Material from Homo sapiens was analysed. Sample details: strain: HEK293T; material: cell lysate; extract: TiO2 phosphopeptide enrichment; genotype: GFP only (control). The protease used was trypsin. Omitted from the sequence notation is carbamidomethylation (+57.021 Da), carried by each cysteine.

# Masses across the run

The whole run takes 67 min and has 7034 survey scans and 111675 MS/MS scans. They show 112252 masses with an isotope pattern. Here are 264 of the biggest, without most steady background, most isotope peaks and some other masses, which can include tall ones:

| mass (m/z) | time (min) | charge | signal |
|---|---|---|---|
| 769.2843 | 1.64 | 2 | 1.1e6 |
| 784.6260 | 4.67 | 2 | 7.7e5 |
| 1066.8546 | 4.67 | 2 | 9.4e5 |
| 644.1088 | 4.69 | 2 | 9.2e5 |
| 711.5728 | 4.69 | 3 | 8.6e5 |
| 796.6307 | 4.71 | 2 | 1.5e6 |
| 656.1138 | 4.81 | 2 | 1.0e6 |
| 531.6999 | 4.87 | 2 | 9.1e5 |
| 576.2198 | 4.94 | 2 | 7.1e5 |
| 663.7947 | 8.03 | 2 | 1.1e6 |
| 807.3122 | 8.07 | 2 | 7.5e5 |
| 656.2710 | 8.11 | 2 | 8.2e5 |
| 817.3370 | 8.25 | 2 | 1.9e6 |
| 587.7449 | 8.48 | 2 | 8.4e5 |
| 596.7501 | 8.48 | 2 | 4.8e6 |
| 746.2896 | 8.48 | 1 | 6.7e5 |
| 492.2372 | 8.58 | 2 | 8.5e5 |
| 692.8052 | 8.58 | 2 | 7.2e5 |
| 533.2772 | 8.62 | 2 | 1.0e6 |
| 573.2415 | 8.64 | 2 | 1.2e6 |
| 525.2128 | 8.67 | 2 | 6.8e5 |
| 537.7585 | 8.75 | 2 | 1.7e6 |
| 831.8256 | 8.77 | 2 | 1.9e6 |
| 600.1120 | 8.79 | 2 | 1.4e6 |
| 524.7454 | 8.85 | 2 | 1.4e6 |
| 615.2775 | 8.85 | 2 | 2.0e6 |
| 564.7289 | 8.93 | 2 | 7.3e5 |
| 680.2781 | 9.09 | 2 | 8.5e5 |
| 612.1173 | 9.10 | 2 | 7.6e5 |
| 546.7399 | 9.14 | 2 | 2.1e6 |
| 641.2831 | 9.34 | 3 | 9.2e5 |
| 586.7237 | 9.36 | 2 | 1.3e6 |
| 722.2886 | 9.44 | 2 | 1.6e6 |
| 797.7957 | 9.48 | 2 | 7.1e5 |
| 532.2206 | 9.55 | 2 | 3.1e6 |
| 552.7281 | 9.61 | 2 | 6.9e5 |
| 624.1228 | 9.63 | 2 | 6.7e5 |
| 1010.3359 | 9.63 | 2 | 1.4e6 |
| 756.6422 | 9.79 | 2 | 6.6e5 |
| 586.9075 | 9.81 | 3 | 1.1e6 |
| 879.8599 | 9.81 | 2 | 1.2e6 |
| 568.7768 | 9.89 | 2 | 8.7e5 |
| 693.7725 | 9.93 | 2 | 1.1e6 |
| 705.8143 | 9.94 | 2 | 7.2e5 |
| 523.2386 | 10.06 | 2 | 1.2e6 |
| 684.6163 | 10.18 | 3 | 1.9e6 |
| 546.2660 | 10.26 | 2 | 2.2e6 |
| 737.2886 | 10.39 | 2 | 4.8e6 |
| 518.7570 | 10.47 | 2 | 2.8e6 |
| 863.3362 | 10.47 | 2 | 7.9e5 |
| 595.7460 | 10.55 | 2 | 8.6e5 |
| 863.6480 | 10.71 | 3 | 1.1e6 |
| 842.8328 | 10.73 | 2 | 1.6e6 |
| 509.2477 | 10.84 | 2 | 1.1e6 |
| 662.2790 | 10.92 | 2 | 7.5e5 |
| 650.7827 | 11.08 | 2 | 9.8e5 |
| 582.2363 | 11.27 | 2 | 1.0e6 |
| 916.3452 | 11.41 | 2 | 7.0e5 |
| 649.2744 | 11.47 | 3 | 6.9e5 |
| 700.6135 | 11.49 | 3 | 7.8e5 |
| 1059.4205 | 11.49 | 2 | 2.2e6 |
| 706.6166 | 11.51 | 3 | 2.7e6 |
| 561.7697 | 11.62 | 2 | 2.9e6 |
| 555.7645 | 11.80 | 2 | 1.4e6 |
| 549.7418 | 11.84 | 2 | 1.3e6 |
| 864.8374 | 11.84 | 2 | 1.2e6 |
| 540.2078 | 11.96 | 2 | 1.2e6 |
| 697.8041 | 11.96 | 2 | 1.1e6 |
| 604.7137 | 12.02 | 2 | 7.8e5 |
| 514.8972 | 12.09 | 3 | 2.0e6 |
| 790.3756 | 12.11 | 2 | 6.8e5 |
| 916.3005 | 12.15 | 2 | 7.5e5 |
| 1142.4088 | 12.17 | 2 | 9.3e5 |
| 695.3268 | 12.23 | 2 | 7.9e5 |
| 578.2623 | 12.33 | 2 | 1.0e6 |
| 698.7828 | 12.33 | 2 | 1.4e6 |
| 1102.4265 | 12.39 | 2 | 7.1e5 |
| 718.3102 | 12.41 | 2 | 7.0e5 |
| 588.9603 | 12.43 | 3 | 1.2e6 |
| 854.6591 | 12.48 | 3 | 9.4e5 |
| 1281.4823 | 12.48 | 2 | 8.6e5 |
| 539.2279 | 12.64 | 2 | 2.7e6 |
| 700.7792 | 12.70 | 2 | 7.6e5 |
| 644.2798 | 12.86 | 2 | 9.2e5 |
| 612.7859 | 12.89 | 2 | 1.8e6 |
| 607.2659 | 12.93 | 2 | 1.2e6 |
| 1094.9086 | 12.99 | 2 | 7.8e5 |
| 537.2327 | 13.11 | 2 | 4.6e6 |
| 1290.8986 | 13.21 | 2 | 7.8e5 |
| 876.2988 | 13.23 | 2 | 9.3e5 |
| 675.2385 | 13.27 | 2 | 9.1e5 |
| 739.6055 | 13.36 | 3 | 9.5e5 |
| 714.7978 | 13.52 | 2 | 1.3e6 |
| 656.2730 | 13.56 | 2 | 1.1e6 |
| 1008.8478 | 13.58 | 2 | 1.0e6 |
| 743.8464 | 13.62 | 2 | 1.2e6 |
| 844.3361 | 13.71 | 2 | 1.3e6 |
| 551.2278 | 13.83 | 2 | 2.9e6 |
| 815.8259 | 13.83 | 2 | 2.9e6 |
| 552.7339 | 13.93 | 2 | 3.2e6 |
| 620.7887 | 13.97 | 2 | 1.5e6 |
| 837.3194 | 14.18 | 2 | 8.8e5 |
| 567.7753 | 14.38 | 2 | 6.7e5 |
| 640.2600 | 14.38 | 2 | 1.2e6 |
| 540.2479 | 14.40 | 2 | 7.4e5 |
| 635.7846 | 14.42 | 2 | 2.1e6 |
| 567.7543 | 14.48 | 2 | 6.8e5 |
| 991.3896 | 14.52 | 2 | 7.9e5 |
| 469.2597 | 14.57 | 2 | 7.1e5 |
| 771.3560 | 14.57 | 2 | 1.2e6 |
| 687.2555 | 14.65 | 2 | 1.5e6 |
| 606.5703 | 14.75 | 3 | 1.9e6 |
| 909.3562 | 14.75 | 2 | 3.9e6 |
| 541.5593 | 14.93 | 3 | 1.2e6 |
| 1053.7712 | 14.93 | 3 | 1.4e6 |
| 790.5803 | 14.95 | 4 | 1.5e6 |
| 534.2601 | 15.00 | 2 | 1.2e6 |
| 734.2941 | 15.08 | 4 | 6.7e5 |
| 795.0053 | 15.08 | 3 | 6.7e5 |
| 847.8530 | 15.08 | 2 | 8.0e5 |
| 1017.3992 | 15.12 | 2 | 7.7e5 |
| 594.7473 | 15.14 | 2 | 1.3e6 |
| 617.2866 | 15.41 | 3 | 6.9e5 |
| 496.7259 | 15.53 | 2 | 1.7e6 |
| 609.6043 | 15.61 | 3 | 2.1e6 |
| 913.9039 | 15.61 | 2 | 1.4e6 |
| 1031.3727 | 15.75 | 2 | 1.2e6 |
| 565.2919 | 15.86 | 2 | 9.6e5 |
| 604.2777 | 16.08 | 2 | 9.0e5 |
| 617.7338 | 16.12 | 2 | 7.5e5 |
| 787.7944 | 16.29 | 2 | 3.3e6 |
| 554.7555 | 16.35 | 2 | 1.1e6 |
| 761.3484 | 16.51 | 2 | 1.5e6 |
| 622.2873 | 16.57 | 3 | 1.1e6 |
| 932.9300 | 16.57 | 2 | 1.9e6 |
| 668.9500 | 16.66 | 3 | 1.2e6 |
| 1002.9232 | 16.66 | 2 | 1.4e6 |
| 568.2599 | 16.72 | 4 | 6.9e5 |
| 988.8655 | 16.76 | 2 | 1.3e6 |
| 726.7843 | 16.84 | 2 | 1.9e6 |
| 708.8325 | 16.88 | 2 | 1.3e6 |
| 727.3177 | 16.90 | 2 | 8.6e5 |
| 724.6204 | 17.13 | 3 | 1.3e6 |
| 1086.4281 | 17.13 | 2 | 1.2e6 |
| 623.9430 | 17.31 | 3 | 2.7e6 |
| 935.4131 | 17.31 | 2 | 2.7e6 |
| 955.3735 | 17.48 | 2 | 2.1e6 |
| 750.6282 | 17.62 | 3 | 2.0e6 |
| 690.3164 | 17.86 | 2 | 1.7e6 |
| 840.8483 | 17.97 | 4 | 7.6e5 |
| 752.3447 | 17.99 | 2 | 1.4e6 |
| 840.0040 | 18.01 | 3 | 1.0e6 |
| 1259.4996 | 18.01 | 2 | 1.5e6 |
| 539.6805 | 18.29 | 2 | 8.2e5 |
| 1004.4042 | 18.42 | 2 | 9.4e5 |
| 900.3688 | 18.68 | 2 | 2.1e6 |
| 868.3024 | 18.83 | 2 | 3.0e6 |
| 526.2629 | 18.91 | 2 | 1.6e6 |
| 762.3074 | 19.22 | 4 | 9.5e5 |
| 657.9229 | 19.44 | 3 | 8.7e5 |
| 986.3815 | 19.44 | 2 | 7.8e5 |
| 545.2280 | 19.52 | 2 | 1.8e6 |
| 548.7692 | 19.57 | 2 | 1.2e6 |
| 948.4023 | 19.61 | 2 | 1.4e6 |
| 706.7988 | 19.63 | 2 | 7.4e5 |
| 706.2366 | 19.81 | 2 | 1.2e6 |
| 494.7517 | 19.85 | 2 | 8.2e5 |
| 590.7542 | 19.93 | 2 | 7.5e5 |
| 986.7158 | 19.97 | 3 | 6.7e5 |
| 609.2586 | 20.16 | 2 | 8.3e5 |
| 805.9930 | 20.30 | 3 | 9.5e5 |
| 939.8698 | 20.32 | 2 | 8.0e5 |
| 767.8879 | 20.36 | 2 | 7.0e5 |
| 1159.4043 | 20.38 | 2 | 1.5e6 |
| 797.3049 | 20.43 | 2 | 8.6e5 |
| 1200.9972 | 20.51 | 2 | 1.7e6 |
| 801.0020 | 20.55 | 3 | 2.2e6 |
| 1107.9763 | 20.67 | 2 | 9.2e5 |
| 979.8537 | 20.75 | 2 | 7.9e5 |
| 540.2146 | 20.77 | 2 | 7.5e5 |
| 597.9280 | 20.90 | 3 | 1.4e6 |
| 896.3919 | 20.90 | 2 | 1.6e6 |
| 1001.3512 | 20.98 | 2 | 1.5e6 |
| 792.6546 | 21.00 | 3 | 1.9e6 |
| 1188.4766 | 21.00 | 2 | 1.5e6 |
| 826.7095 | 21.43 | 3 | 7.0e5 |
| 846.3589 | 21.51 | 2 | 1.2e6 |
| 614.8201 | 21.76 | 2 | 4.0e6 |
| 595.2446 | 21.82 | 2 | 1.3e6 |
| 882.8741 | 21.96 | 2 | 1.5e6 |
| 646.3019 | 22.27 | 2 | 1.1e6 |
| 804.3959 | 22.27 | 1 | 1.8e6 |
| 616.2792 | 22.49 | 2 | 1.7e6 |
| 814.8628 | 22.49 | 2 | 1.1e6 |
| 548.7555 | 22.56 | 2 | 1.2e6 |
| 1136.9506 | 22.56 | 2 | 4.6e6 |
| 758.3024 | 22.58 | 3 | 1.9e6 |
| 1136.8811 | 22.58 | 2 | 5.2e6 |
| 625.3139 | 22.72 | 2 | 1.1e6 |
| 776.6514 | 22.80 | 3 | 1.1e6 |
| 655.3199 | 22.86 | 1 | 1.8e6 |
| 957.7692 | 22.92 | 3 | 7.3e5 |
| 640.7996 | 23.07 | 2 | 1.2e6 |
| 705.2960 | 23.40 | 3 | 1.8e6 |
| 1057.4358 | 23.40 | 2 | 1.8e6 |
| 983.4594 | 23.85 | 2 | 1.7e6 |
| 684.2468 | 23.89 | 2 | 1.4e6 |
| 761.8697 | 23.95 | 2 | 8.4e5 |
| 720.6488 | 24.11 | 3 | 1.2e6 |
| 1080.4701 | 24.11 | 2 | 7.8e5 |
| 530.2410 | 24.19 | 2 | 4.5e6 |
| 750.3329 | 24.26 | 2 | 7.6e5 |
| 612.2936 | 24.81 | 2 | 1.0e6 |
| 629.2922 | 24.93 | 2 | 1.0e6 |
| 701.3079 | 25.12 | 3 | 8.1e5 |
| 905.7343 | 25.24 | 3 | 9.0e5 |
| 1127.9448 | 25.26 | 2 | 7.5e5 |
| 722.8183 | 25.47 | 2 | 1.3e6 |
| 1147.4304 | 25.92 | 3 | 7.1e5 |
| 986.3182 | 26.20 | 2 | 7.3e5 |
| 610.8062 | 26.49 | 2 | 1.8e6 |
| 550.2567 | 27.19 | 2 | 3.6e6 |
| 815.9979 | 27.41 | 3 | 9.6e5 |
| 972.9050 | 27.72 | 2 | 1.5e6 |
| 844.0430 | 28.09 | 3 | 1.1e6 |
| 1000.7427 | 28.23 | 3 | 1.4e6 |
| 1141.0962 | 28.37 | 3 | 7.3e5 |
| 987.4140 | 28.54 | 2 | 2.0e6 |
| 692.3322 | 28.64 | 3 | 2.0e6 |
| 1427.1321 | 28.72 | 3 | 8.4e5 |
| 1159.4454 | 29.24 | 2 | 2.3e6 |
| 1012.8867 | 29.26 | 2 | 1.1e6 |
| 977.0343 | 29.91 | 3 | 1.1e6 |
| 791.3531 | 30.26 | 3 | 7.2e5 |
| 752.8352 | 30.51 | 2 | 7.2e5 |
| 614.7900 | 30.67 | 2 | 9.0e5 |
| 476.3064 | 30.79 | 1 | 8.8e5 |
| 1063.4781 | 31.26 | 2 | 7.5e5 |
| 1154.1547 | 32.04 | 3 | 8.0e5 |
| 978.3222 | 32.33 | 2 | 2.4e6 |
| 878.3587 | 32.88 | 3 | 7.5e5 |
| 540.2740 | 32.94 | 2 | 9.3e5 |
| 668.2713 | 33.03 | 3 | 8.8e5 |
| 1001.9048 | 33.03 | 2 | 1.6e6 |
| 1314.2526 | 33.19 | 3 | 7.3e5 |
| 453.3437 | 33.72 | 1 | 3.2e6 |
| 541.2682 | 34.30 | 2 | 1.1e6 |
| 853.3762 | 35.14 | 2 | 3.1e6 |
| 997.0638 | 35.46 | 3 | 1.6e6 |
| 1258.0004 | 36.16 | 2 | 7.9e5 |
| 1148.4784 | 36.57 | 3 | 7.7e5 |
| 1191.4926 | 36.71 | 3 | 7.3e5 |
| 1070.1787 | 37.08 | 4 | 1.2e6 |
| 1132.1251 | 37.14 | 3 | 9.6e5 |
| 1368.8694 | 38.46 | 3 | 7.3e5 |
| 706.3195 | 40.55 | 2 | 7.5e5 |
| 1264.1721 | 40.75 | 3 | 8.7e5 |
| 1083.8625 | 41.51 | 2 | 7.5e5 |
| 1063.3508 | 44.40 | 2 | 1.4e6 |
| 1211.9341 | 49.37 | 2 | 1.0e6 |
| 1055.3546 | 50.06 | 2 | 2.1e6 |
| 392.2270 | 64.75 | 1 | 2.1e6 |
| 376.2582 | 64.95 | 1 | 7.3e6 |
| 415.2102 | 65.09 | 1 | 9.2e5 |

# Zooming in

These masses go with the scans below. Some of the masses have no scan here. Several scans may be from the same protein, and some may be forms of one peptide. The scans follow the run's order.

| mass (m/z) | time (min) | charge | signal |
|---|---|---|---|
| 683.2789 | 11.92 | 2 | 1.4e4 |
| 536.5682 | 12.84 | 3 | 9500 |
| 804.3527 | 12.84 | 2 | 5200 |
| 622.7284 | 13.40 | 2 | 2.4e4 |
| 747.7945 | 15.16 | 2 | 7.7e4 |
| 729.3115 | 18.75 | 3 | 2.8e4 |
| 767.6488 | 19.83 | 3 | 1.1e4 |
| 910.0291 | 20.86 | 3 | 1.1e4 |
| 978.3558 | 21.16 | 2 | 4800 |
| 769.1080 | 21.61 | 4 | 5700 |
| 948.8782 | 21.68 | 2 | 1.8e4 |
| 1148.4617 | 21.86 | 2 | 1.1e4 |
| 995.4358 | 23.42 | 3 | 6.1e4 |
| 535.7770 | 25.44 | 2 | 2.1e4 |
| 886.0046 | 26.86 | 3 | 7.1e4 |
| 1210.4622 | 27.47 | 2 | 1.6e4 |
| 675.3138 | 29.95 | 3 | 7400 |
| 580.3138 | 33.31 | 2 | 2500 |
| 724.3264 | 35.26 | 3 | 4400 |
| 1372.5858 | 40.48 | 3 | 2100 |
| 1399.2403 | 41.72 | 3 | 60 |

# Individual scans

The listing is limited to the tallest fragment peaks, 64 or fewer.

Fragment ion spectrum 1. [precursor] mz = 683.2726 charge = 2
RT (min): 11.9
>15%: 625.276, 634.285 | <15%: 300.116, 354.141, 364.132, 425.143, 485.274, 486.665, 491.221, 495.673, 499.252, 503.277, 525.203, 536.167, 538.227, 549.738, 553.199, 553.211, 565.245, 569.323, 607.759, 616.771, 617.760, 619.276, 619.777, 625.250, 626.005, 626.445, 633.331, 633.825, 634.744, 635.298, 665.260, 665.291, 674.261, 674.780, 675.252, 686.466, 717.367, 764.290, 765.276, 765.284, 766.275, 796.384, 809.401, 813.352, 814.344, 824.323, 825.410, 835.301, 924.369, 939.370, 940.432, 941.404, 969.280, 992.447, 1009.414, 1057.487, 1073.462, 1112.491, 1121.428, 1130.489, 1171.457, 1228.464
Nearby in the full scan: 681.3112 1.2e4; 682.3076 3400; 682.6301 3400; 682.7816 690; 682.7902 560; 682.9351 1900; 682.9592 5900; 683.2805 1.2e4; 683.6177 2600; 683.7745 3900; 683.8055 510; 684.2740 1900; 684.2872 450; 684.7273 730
Peaks accounted for: 813.352: y7 | 941.404: y8 | 1171.457: y10 | 1228.464: y11 | 425.143: b4 | 553.199: b5 | 765.284: b7 | 503.277: y5-H3PO4 | 924.369: y8-NH3 | 1130.489: y11-H3PO4 | 634.285: precursor-H3PO4(2+) | 674.261: precursor-H2O(2+)
Suggested sequence: HGDDQPDS(+79.97)SSLK (35%) or HGDDQPDSS(+79.97)SLK (35%) or HGDDQPDSSS(+79.97)LK (30%)

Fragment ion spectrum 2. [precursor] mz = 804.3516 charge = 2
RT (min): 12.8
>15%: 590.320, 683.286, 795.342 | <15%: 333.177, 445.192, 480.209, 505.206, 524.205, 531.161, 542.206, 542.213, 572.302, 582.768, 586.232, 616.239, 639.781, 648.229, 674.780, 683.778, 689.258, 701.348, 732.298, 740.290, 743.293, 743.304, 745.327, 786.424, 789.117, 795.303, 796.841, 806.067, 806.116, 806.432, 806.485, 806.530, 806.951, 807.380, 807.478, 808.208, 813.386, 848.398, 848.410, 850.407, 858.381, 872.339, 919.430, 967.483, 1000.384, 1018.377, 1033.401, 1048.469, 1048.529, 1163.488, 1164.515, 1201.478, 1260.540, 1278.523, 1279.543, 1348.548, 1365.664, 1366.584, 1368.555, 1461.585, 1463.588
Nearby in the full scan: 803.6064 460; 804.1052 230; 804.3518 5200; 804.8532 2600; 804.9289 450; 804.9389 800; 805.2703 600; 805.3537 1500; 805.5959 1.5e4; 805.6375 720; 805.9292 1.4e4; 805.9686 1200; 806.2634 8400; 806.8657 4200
Peaks accounted for: 333.177: y3 | 590.320: y5 | 848.398: y7 | 919.430: y8 | 1048.469: y9 | 1163.488: y10 | 1278.523: y11 | 639.781: y11(2+) | 683.286: y12(2+) | 445.192: b4 | 689.258: b6 | 1018.377: b9 | 1461.585: b13 | 572.302: y5-H2O | 701.348: y6-H2O | 1260.540: y11-H2O | 1348.548: y12-NH3 | 674.780: y12-NH3(2+) | 542.206: b5-H2O | 1000.384: b9-H2O | 795.342: precursor-H2O(2+)
Suggested sequence: EISDDEAEEEKGEK (99%)

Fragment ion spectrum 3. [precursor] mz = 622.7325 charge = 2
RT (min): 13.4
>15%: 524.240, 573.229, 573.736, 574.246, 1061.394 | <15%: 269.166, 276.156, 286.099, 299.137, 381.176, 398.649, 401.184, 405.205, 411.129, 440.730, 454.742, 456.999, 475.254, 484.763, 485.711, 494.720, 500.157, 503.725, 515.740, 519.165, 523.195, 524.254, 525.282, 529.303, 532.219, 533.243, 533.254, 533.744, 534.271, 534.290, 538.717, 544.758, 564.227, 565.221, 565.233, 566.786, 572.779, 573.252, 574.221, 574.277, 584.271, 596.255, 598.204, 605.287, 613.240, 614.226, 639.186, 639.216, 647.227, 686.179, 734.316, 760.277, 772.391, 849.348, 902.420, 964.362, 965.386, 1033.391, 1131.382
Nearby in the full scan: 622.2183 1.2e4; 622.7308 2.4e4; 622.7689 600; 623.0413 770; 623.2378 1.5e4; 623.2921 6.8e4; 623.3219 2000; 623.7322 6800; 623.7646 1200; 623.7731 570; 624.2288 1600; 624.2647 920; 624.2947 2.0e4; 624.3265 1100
Peaks accounted for: 276.156: y2 | 405.205: y3 | 605.287: y5 | 734.316: y6 | 849.348: y7 | 964.362: y8 | 1131.382: y9 | 1033.391: y9-H3PO4 | 613.240: b6-H3PO4 | 573.736: precursor-H3PO4(2+) | 614.226: precursor-NH3(2+)
Suggested sequence: IS(+79.97)DDEAEEEK (95%)

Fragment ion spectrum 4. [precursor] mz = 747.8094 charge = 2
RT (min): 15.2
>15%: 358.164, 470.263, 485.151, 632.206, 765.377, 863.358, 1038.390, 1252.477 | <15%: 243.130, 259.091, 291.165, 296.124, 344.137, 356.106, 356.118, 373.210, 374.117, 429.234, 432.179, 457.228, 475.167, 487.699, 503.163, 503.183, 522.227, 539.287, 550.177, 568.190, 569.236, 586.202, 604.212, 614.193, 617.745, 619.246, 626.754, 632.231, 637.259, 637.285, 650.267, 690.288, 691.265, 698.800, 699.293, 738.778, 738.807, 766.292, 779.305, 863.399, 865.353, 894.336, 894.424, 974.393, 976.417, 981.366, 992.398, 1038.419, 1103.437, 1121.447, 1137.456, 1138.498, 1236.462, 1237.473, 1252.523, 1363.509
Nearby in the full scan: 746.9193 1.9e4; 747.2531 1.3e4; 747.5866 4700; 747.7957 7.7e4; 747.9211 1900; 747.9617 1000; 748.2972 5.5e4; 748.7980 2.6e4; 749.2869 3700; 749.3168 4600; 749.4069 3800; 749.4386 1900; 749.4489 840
Peaks accounted for: 291.165: y3 | 650.267: y6 | 779.305: y7 | 894.336: y8 | 981.366: y9 | 1038.390: y10 | 1137.456: y11 | 569.236: y11(2+) | 1252.477: y12 | 626.754: y12(2+) | 691.265: y13(2+) | 243.130: b2 | 358.164: b3 | 457.228: b4 | 974.393: b9 | 617.745: y12-H2O(2+) | 1363.509: y13-H2O | 429.234: a4 | 738.807: precursor-H2O(2+) | 356.106: internal DEE-H2O | 374.117: internal DEE
Suggested sequence: IEDVGSDEEDDSGK (99%)

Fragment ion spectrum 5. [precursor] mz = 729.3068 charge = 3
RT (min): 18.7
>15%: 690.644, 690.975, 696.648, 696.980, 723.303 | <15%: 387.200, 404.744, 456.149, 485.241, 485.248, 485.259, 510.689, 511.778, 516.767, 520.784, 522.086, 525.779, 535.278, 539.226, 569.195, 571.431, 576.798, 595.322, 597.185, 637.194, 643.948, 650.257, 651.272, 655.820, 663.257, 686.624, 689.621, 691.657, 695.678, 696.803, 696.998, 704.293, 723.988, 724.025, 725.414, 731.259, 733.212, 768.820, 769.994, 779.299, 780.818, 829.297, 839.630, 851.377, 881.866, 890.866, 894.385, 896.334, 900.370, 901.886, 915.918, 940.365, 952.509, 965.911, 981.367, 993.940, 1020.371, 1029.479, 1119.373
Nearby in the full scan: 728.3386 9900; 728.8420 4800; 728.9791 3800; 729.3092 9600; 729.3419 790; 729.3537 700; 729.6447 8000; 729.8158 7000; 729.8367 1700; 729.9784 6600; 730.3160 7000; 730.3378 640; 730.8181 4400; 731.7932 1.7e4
Peaks accounted for: 650.257: y6 | 779.299: y7 | 731.259: y13(2+) | 900.370: y16(2+) | 725.414: b6 | 485.248: b8(2+) | 704.293: b12(2+) | 768.820: b13(2+) | 890.866: b15(2+) | 1020.371: y10-H3PO4 | 510.689: y10-H3PO4(2+) | 851.377: y16-H3PO4(2+) | 525.779: b9-H2O(2+) | 881.866: b15-H2O(2+) | 696.648: precursor-H3PO4(3+) | 723.303: precursor-H2O(3+) | 696.980: precursor-H3PO4(3+)+i
Suggested sequence: EEKPKIEDVGS(+79.97)DEEDDSGK (65%)

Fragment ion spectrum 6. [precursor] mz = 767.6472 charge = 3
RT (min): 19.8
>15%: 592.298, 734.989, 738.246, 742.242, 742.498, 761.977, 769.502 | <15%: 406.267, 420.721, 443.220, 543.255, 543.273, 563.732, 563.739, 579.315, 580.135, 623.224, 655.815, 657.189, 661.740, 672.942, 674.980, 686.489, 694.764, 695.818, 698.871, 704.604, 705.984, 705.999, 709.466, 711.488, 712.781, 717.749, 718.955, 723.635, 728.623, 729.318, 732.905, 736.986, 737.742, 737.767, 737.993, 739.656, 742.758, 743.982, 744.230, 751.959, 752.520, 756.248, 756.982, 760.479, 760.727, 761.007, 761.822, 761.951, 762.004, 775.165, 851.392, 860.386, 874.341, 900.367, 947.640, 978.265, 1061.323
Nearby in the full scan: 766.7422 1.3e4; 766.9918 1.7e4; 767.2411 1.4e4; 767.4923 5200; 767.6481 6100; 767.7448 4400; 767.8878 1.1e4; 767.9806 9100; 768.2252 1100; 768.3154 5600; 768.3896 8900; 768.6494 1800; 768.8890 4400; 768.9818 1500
Peaks accounted for: 900.367: y16(2+) | 592.298: b10(2+) | 761.822: b13(2+) | 734.989: precursor-H3PO4(3+) | 761.977: precursor-NH3(3+)
Suggested sequence: DEEKPKIEDVGS(+79.97)DEEDDSGK (60%) or DEEKPKIEDVGSDEEDDS(+79.97)GK (20%)

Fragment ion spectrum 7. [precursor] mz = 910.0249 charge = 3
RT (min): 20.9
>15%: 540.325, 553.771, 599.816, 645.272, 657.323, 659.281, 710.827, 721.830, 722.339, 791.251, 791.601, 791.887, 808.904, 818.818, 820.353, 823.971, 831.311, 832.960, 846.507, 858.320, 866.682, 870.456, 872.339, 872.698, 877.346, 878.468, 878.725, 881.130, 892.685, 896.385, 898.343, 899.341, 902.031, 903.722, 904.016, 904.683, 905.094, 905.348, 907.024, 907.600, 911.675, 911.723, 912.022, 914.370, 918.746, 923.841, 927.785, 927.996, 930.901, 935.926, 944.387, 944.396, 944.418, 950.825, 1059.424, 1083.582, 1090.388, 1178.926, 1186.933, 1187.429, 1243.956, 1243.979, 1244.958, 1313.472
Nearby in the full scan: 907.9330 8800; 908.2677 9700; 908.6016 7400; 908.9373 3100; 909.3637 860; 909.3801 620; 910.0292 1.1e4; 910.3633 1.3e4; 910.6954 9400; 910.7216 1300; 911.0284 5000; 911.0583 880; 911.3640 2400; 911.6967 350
Peaks accounted for: 540.325: y4 | 1083.582: y9 | 599.816: y10(2+) | 657.323: y11(2+) | 721.830: y12(2+) | 1186.933: y19(2+) | 1243.956: y20(2+) | 645.272: b5 | 904.016: precursor-H2O(3+) | 1187.429: y19(2+)+i
Suggested sequence: LQNCEDEDS(+79.97)DEDDELDSVQHKK (65%) or LQNCEDEDSDEDDELDS(+79.97)VQHKK (5%)

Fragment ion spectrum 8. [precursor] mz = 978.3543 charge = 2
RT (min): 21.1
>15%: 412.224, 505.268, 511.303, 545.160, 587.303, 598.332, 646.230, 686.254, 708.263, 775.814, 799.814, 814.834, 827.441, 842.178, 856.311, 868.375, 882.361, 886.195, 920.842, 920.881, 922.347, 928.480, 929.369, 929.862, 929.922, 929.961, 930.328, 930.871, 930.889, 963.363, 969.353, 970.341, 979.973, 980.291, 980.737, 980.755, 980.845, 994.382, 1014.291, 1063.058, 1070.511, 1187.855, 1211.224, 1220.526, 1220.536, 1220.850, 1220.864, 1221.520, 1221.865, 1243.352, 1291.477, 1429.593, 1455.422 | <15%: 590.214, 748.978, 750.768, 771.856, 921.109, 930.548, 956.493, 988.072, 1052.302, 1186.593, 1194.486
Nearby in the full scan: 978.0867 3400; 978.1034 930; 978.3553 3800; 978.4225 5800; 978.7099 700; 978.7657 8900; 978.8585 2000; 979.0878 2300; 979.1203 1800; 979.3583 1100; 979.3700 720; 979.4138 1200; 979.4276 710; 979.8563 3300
Peaks accounted for: 412.224: y3 | 511.303: y4 | 598.332: y5 | 1070.511: y9 | 1429.593: y12 | 856.311: y14(2+) | 920.842: y15(2+) | 886.195: b7 | 1243.352: b10 | 929.369: precursor-H3PO4(2+) | 969.353: precursor-H2O(2+)
Suggested sequence: DEDS(+79.97)DEDDELDSVQHK (99%)

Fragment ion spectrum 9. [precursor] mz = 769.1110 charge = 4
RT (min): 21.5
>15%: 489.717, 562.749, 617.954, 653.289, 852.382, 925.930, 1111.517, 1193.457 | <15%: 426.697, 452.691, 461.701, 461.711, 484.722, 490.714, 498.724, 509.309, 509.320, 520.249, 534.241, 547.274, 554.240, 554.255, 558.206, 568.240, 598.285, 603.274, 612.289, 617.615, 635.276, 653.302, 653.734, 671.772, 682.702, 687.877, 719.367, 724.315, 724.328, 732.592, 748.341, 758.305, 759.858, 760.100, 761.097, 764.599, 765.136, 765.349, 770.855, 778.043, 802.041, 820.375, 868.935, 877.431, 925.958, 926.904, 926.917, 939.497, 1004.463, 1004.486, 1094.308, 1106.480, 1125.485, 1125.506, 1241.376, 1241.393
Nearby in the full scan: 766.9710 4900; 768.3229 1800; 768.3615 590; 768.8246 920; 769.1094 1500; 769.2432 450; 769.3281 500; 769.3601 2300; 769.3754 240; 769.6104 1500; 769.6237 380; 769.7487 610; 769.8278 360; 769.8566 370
Peaks accounted for: 509.309: y5 | 820.375: y15(2+) | 925.930: y17(2+) | 617.615: y17(3+) | 1111.517: y22(2+) | 653.289: b6 | 724.328: b7 | 852.382: b8 | 426.697: b8(2+) | 498.724: b10(2+) | 534.241: b11(2+) | 562.749: b12(2+) | 612.289: b13(2+) | 520.249: b5-H2O | 635.276: b6-H2O | 461.701: b9-NH3(2+) | 489.717: b10-H2O(2+) | 1106.480: b12-H2O | 554.240: b12-NH3(2+) | 603.274: b13-H2O(2+) | 764.599: precursor-H2O(4+)
Suggested sequence: EHASIDAQSGAGVPNPSTSAS(+79.97)PKKS(+79.97)PPPAK (55%) or EHASIDAQSGAGVPNPSTS(+79.97)ASPKKS(+79.97)PPPAK (5%) or EHASIDAQSGAGVPNPSTS(+79.97)AS(+79.97)PKKSPPPAK (5%) or EHASIDAQSGAGVPNPS(+79.97)TSAS(+79.97)PKKSPPPAK (5%)

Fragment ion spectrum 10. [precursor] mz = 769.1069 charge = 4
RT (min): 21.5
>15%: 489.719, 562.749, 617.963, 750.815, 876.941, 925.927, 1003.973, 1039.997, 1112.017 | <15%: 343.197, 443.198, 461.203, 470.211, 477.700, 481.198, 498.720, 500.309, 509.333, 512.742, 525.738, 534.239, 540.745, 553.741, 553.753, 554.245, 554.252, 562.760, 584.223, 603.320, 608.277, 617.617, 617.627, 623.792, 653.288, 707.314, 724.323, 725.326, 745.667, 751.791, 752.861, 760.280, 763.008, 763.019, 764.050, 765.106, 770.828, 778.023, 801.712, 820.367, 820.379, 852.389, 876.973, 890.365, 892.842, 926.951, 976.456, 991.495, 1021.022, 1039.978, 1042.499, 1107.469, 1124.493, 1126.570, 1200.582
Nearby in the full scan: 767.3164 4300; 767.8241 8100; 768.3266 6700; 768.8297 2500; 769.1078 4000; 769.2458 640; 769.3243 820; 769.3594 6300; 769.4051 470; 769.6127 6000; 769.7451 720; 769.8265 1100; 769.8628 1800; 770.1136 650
Peaks accounted for: 820.379: y15(2+) | 925.927: y17(2+) | 617.617: y17(3+) | 1003.973: y19(2+) | 653.288: b6 | 724.323: b7 | 852.389: b8 | 470.211: b9(2+) | 498.720: b10(2+) | 534.239: b11(2+) | 1124.493: b12 | 562.749: b12(2+) | 876.941: y17-H3PO4(2+) | 1126.570: y23-H3PO4(2+) | 461.203: b9-H2O(2+) | 489.719: b10-H2O(2+) | 1107.469: b12-NH3 | 553.741: b12-H2O(2+) | 554.245: b12-NH3(2+)
Suggested sequence: EHASIDAQSGAGVPNPSTSAS(+79.97)PKKS(+79.97)PPPAK (60%) or EHASIDAQSGAGVPNPSTS(+79.97)ASPKKS(+79.97)PPPAK (5%) or EHASIDAQSGAGVPNPSTS(+79.97)AS(+79.97)PKKSPPPAK (5%)

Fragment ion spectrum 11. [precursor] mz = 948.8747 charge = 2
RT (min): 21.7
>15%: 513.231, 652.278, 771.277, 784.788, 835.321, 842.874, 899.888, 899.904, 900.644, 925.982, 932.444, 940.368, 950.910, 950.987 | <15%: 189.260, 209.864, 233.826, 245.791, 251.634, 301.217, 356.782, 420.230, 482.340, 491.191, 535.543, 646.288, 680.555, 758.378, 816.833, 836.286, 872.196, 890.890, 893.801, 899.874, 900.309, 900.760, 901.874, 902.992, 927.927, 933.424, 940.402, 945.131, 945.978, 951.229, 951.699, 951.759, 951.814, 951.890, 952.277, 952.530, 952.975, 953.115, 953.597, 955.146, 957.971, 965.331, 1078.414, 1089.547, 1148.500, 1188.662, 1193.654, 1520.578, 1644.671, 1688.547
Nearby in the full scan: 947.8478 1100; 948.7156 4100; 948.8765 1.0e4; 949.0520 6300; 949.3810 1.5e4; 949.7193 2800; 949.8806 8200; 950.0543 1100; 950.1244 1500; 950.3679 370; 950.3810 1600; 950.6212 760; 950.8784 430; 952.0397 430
Peaks accounted for: 932.444: y8 | 1148.500: y10 | 836.286: b7 | 965.331: b8 | 1520.578: b13 | 491.191: y4-NH3 | 646.288: b12-H3PO4(2+) | 899.888: precursor-H3PO4(2+) | 940.368: precursor-NH3(2+)
Suggested sequence: DLTHS(+79.97)DSESSLHMSDR (70%) or DLT(+79.97)HSDSESSLHMSDR (20%)

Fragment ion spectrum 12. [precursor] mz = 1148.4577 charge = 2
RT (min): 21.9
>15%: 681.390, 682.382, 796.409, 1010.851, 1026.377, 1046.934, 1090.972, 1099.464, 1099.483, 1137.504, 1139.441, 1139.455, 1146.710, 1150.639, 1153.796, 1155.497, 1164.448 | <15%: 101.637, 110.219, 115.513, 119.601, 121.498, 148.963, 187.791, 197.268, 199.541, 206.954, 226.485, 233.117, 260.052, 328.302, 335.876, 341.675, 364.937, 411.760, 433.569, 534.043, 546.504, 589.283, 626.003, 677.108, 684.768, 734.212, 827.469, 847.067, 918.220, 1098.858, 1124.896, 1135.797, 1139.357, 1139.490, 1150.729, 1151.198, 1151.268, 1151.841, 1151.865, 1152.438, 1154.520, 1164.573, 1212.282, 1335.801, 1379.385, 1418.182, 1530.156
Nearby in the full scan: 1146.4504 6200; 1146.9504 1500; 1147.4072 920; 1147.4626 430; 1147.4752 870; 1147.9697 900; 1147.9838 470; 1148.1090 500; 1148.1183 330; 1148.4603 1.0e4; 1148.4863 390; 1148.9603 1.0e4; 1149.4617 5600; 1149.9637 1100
Peaks accounted for: 681.390: y6 | 796.409: y7 | 1155.497: y10 | 1137.504: y10-H2O | 1099.464: precursor-H3PO4(2+) | 1139.455: precursor-H2O(2+)
Suggested sequence: ELDQDMVT(+79.97)EDEDDPGSHKR (60%)

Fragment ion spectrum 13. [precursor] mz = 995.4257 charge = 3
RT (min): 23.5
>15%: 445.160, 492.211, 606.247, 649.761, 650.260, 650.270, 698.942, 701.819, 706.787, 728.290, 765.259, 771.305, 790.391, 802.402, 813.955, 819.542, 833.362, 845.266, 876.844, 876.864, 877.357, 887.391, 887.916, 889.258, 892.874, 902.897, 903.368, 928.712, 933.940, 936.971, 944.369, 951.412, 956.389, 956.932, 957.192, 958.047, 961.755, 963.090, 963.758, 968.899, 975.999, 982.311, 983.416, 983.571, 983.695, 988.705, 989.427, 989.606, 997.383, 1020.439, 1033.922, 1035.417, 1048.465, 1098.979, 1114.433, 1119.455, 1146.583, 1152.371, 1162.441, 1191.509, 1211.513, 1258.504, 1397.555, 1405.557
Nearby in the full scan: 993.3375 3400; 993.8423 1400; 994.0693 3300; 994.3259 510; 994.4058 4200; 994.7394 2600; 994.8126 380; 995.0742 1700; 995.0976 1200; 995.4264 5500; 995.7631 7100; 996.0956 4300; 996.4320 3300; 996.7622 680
Peaks accounted for: 1114.433: y11 | 606.247: y12(2+) | 649.761: y13(2+) | 706.787: y14(2+) | 771.305: y15(2+) | 876.844: y18(2+) | 968.899: y20(2+) | 790.391: b9 | 1048.465: b11 | 887.391: b19(2+) | 1405.557: b30(2+) | 989.427: precursor-H2O(3+) | 650.260: y13(2+)+i
Suggested sequence: HAGSPPGSVEEPSPGGENSPGGGGS(+79.97)PCLSSR (75%) or HAGSPPGSVEEPSPGGENSPGGGGSPCLS(+79.97)SR (5%) or HAGSPPGSVEEPSPGGENSPGGGGSPCLSS(+79.97)R (5%)

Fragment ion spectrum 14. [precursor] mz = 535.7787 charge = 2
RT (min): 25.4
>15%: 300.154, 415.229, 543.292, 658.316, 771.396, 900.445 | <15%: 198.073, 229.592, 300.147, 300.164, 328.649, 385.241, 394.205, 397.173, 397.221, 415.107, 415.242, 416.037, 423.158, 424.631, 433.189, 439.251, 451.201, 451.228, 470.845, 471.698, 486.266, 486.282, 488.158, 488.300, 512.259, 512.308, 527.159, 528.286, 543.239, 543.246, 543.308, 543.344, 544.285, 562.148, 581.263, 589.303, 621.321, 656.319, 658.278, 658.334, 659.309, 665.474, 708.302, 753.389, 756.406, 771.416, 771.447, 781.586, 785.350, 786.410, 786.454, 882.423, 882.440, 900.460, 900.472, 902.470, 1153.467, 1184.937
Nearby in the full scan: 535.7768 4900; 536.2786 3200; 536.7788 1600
Peaks accounted for: 415.229: y5 | 486.266: y6 | 543.292: y7 | 658.316: y8 | 771.396: y9 | 900.445: y10 | 300.154: b3 | 656.319: b7 | 753.389: b8 | 300.164: y4-H2O | 882.423: y10-H2O
Suggested sequence: GLELDGAPGGGK (99%)

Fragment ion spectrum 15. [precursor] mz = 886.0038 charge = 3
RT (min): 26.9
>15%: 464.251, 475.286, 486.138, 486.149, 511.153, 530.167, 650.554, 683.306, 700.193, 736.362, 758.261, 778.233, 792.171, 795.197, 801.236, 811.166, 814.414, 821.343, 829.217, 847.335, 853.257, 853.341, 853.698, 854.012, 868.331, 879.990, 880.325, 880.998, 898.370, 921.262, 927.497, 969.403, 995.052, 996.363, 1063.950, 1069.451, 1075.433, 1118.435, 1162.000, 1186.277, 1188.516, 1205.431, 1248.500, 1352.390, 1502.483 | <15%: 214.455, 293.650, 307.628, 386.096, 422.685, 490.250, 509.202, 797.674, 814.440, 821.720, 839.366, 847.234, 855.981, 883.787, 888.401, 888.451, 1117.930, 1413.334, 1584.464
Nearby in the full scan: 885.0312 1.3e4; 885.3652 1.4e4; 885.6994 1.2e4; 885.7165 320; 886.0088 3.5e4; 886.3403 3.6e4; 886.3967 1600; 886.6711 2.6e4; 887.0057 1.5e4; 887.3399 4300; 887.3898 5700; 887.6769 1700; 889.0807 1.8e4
Peaks accounted for: 814.414: y9 | 927.497: y10 | 464.251: y10(2+) | 1117.930: y23(2+) | 1186.277: b12 | 829.217: b9-H3PO4 | 1502.483: b16-H3PO4 | 853.341: precursor-H3PO4(3+) | 879.990: precursor-H2O(3+) | 880.325: precursor-NH3(3+)
Suggested sequence: CSSSS(+79.97)GGGS(+79.97)SGDEDGLELDGAPGGGKR (25%) or CSSSS(+79.97)GGGSS(+79.97)GDEDGLELDGAPGGGKR (15%) or CS(+79.97)SSS(+79.97)GGGSSGDEDGLELDGAPGGGKR (5%) or CSSS(+79.97)S(+79.97)GGGSSGDEDGLELDGAPGGGKR (5%)

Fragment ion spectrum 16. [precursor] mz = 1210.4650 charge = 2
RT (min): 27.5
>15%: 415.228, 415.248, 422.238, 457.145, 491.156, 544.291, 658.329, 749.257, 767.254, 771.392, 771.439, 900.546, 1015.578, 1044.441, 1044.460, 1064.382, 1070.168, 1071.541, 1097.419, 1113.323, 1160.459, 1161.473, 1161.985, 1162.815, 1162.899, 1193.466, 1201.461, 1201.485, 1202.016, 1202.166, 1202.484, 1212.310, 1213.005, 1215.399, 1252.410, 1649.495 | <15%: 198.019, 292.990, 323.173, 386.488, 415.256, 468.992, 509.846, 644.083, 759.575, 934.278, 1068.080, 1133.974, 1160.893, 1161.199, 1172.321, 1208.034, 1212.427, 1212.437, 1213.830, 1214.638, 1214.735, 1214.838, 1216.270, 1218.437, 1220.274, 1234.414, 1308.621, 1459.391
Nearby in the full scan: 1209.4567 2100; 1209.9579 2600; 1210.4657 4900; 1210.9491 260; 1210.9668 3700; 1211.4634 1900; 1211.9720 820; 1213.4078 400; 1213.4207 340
Peaks accounted for: 415.228: y5 | 658.329: y8 | 771.392: y9 | 767.254: b9 | 934.278: b10 | 1649.495: b17 | 491.156: b5-H2O | 749.257: b9-H2O | 1252.410: b14-H3PO4 | 1161.473: precursor-H3PO4(2+) | 1201.461: precursor-H2O(2+) | 1161.985: precursor-H3PO4(2+)+i
Suggested sequence: CSSSSGGGSS(+79.97)GDEDGLELDGAPGGGK (15%) or CSSS(+79.97)SGGGSSGDEDGLELDGAPGGGK (10%) or CSSSS(+79.97)GGGSSGDEDGLELDGAPGGGK (10%) or CSS(+79.97)SSGGGSSGDEDGLELDGAPGGGK (10%)

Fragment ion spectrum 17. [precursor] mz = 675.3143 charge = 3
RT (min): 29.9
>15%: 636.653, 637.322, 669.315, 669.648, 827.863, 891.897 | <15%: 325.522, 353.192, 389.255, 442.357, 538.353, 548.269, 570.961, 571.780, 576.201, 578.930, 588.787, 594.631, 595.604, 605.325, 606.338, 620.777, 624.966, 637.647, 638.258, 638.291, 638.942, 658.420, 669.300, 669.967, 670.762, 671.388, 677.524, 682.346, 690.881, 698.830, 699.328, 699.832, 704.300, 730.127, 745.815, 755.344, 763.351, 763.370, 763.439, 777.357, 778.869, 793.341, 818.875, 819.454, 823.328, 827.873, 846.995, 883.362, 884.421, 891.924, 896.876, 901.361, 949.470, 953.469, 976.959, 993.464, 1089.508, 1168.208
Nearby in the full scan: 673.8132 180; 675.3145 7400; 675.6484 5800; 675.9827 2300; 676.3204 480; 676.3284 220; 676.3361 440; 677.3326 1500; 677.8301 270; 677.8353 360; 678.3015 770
Peaks accounted for: 389.255: y3 | 605.325: y5 | 901.361: y7 | 620.777: y10(2+) | 698.830: y11(2+) | 763.351: y12(2+) | 827.873: y13(2+) | 891.897: y14(2+) | 883.362: y7-H2O | 571.780: y10-H3PO4(2+) | 818.875: y13-H2O(2+) | 993.464: b8-NH3 | 669.315: precursor-H2O(3+) | 669.648: precursor-NH3(3+) | 699.328: y11(2+)+i | 699.832: y11(2+)+2i
Suggested sequence: QLQEERPELS(+79.97)ESELTR (85%) or QLQEERPELSES(+79.97)ELTR (15%)

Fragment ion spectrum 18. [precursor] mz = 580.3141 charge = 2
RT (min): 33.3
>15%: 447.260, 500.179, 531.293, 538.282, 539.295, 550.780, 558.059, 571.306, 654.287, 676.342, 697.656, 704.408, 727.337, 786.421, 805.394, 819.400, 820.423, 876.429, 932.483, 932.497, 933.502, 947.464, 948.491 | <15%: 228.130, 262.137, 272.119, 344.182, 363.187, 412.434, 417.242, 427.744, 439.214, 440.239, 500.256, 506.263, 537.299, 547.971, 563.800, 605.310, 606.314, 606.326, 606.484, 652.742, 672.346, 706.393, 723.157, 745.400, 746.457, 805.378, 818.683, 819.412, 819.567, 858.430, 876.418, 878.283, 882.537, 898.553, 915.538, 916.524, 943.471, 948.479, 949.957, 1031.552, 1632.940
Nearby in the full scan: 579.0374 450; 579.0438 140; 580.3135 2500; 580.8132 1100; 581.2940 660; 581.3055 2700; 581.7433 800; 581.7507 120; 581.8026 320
Peaks accounted for: 262.137: y2 | 363.187: y3 | 605.310: y5 | 819.412: y7 | 932.497: y8 | 1031.552: y9 | 228.130: b2 | 344.182: y6-NH3(2+) | 439.214: b4-NH3 | 537.299: b5-H2O | 538.282: b5-NH3 | 571.306: precursor-H2O(2+)
Suggested sequence: QVIDVLETDK (95%)

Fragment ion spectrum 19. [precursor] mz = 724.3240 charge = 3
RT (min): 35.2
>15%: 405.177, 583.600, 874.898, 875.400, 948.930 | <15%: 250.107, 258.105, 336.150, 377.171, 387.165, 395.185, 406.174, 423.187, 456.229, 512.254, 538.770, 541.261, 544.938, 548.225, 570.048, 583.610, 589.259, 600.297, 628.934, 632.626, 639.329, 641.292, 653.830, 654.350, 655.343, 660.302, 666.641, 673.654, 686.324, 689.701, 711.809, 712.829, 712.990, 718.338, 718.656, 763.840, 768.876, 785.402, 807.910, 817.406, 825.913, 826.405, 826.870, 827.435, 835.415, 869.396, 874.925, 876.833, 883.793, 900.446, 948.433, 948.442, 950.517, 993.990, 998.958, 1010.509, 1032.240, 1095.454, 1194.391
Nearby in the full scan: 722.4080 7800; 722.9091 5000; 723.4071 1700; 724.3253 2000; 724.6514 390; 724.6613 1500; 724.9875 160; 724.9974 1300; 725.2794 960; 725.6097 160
Peaks accounted for: 512.254: y4 | 641.292: y5 | 1095.454: y9 | 548.225: y9(2+) | 711.809: y12(2+) | 874.898: y15(2+) | 948.433: y16(2+) | 632.626: y16(3+) | 998.958: y17(2+) | 423.187: b4 | 825.913: y15-H3PO4(2+) | 258.105: b3-H2O | 405.177: b4-H2O | 718.656: precursor-NH3(3+) | 541.261: internal PQTDV | 654.350: internal PQTDVL | 875.400: y15(2+)+i
Suggested sequence: SSTFPQTDVLS(+79.97)SSLEAEHR (30%) or SSTFPQTDVLSSS(+79.97)LEAEHR (30%) or SSTFPQTDVLSS(+79.97)SLEAEHR (25%)

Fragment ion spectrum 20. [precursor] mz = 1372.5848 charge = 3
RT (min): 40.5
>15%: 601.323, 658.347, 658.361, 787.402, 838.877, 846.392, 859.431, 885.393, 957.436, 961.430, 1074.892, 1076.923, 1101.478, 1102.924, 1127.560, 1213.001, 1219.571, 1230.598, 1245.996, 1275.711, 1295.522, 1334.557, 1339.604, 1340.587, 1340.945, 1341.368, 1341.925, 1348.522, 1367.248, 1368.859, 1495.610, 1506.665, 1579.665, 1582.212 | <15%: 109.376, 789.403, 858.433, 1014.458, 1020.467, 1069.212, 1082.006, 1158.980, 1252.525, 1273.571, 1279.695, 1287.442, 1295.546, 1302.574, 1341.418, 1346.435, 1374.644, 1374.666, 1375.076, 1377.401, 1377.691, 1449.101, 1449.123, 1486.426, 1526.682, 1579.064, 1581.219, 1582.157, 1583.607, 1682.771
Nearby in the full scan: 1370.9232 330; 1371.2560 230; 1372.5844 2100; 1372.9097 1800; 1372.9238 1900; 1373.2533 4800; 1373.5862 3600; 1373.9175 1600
Peaks accounted for: 658.347: y6 | 787.402: y7 | 858.433: y8 | 1158.980: y20(2+) | 1295.522: y23(2+) | 1495.610: y27(2+) | 885.393: b8 | 1526.682: b15
Suggested sequence: NLSPSQEEAGLEDGVSGEISDTELEQTDS(+79.97)CAEPLSEGR (45%) or NLSPSQEEAGLEDGVSGEISDTELEQT(+79.97)DSCAEPLSEGR (10%)

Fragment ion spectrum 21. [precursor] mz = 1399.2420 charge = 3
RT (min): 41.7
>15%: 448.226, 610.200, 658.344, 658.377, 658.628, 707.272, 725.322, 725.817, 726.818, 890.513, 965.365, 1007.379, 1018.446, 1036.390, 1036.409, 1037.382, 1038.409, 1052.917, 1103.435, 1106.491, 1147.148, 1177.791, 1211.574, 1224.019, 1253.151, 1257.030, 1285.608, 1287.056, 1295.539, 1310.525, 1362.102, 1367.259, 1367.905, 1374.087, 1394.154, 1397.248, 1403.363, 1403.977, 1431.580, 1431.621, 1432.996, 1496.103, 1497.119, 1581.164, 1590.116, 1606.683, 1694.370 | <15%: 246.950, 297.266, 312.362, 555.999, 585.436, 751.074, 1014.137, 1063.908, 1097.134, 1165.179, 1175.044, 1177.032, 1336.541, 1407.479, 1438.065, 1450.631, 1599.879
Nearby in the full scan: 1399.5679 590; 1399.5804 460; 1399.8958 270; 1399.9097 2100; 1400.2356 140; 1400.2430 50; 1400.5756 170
Peaks accounted for: 658.344: y6 | 1018.446: y9 | 1295.539: y23(2+) | 707.272: b6 | 965.365: b8 | 1036.390: b9 | 1606.683: b15 | 1431.621: y13-H3PO4 | 1336.541: y24-NH3(2+)
Suggested sequence: NLS(+79.97)PSQEEAGLEDGVSGEISDTELEQTDS(+79.97)CAEPLSEGR (30%) or NLS(+79.97)PSQEEAGLEDGVSGEISDTELEQT(+79.97)DSCAEPLSEGR (15%) or NLSPS(+79.97)QEEAGLEDGVSGEISDTELEQTDS(+79.97)CAEPLSEGR (5%)

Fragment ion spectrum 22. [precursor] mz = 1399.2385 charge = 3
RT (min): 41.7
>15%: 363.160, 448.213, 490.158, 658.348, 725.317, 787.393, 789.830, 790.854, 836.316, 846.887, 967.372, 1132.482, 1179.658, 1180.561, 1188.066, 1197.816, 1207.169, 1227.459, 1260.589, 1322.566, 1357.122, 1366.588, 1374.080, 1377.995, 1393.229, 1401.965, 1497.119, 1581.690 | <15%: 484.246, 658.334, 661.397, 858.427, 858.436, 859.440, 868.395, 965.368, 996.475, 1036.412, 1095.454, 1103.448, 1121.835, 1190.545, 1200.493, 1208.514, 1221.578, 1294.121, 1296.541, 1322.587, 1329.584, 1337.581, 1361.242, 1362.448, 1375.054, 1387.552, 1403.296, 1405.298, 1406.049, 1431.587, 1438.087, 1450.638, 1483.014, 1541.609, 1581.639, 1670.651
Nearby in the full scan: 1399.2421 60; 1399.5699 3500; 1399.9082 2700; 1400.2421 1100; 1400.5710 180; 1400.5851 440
Peaks accounted for: 448.213: y4 | 658.348: y6 | 787.393: y7 | 858.436: y8 | 836.316: b7 | 965.368: b8 | 1036.412: b9 | 1366.588: precursor-H3PO4(3+) | 1393.229: precursor-H2O(3+) | 859.440: y8+i
Suggested sequence: NLS(+79.97)PSQEEAGLEDGVSGEISDTELEQTDS(+79.97)CAEPLSEGR (30%) or NLSPS(+79.97)QEEAGLEDGVSGEISDTELEQTDS(+79.97)CAEPLSEGR (10%) or NLS(+79.97)PSQEEAGLEDGVSGEISDTELEQT(+79.97)DSCAEPLSEGR (10%)

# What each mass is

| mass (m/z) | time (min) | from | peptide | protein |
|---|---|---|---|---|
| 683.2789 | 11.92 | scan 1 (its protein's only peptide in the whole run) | HGDDQPDS(+79.97)SSLK (site uncertain) | TRAPPC10 (rests on one peptide) |
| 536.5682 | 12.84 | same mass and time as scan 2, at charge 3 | EISDDEAEEEKGEK | HSP90AB1 (or a close relative) |
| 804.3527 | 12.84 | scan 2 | EISDDEAEEEKGEK | HSP90AB1 (or a close relative) |
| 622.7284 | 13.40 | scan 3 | IS(+79.97)DDEAEEEK | HSP90AB1 (or a close relative) |
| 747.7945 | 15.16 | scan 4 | IEDVGSDEEDDSGK | HSP90AB1 (or a close relative) |
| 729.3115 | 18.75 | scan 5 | EEKPKIEDVGS(+79.97)DEEDDSGK (uncertain) | HSP90AB1 (or a close relative), if the peptide is right |
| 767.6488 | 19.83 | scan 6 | DEEKPKIEDVGS(+79.97)DEEDDSGK (uncertain) | HSP90AB1 (or a close relative), if the peptide is right |
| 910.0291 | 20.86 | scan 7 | LQNCEDEDS(+79.97)DEDDELDSVQHKK (uncertain) | STRN4, if the peptide is right |
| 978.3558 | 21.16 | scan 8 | DEDS(+79.97)DEDDELDSVQHK | STRN4 |
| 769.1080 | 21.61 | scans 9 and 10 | EHASIDAQSGAGVPNPSTSAS(+79.97)PKKS(+79.97)PPPAK (uncertain) | SIRT2, if the peptide is right |
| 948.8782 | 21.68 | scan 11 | DLTHS(+79.97)DSESSLHMSDR (site uncertain) | STIM1 |
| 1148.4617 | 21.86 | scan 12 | ELDQDMVT(+79.97)EDEDDPGSHKR (uncertain) | BAZ1A, if the peptide is right |
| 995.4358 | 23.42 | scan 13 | HAGSPPGSVEEPSPGGENSPGGGGS(+79.97)PCLSSR (site uncertain) | DNAAF2 |
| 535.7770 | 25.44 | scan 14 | GLELDGAPGGGK | RCC2 |
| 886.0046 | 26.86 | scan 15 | CSSSS(+79.97)GGGS(+79.97)SGDEDGLELDGAPGGGKR (only a guess) | RCC2, if the peptide is right |
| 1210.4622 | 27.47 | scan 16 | CSSSSGGGSS(+79.97)GDEDGLELDGAPGGGK (only a guess) | RCC2, if the peptide is right |
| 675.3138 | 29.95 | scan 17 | QLQEERPELS(+79.97)ESELTR (site uncertain) | UBTF |
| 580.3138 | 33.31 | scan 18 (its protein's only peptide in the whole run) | QVIDVLETDK | NUCB2 (rests on one peptide) |
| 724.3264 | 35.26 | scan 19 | SSTFPQTDVLS(+79.97)SSLEAEHR (site uncertain) | GPBP1 |
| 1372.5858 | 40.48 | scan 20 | NLSPSQEEAGLEDGVSGEISDTELEQTDS(+79.97)CAEPLSEGR (only a guess) | PARN, if the peptide is right |
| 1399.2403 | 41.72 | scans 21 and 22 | NLS(+79.97)PSQEEAGLEDGVSGEISDTELEQTDS(+79.97)CAEPLSEGR (only a guess) | PARN, if the peptide is right |

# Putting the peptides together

- Scans 2, 3 and 4: 3 peptides of Heat shock protein HSP 90-beta (HSP90AB1, P08238). These scans cover residues 224-237 and 250-263 of its 724 residues. Each could also come from a close relative. Scans 5 and 6 may belong here too.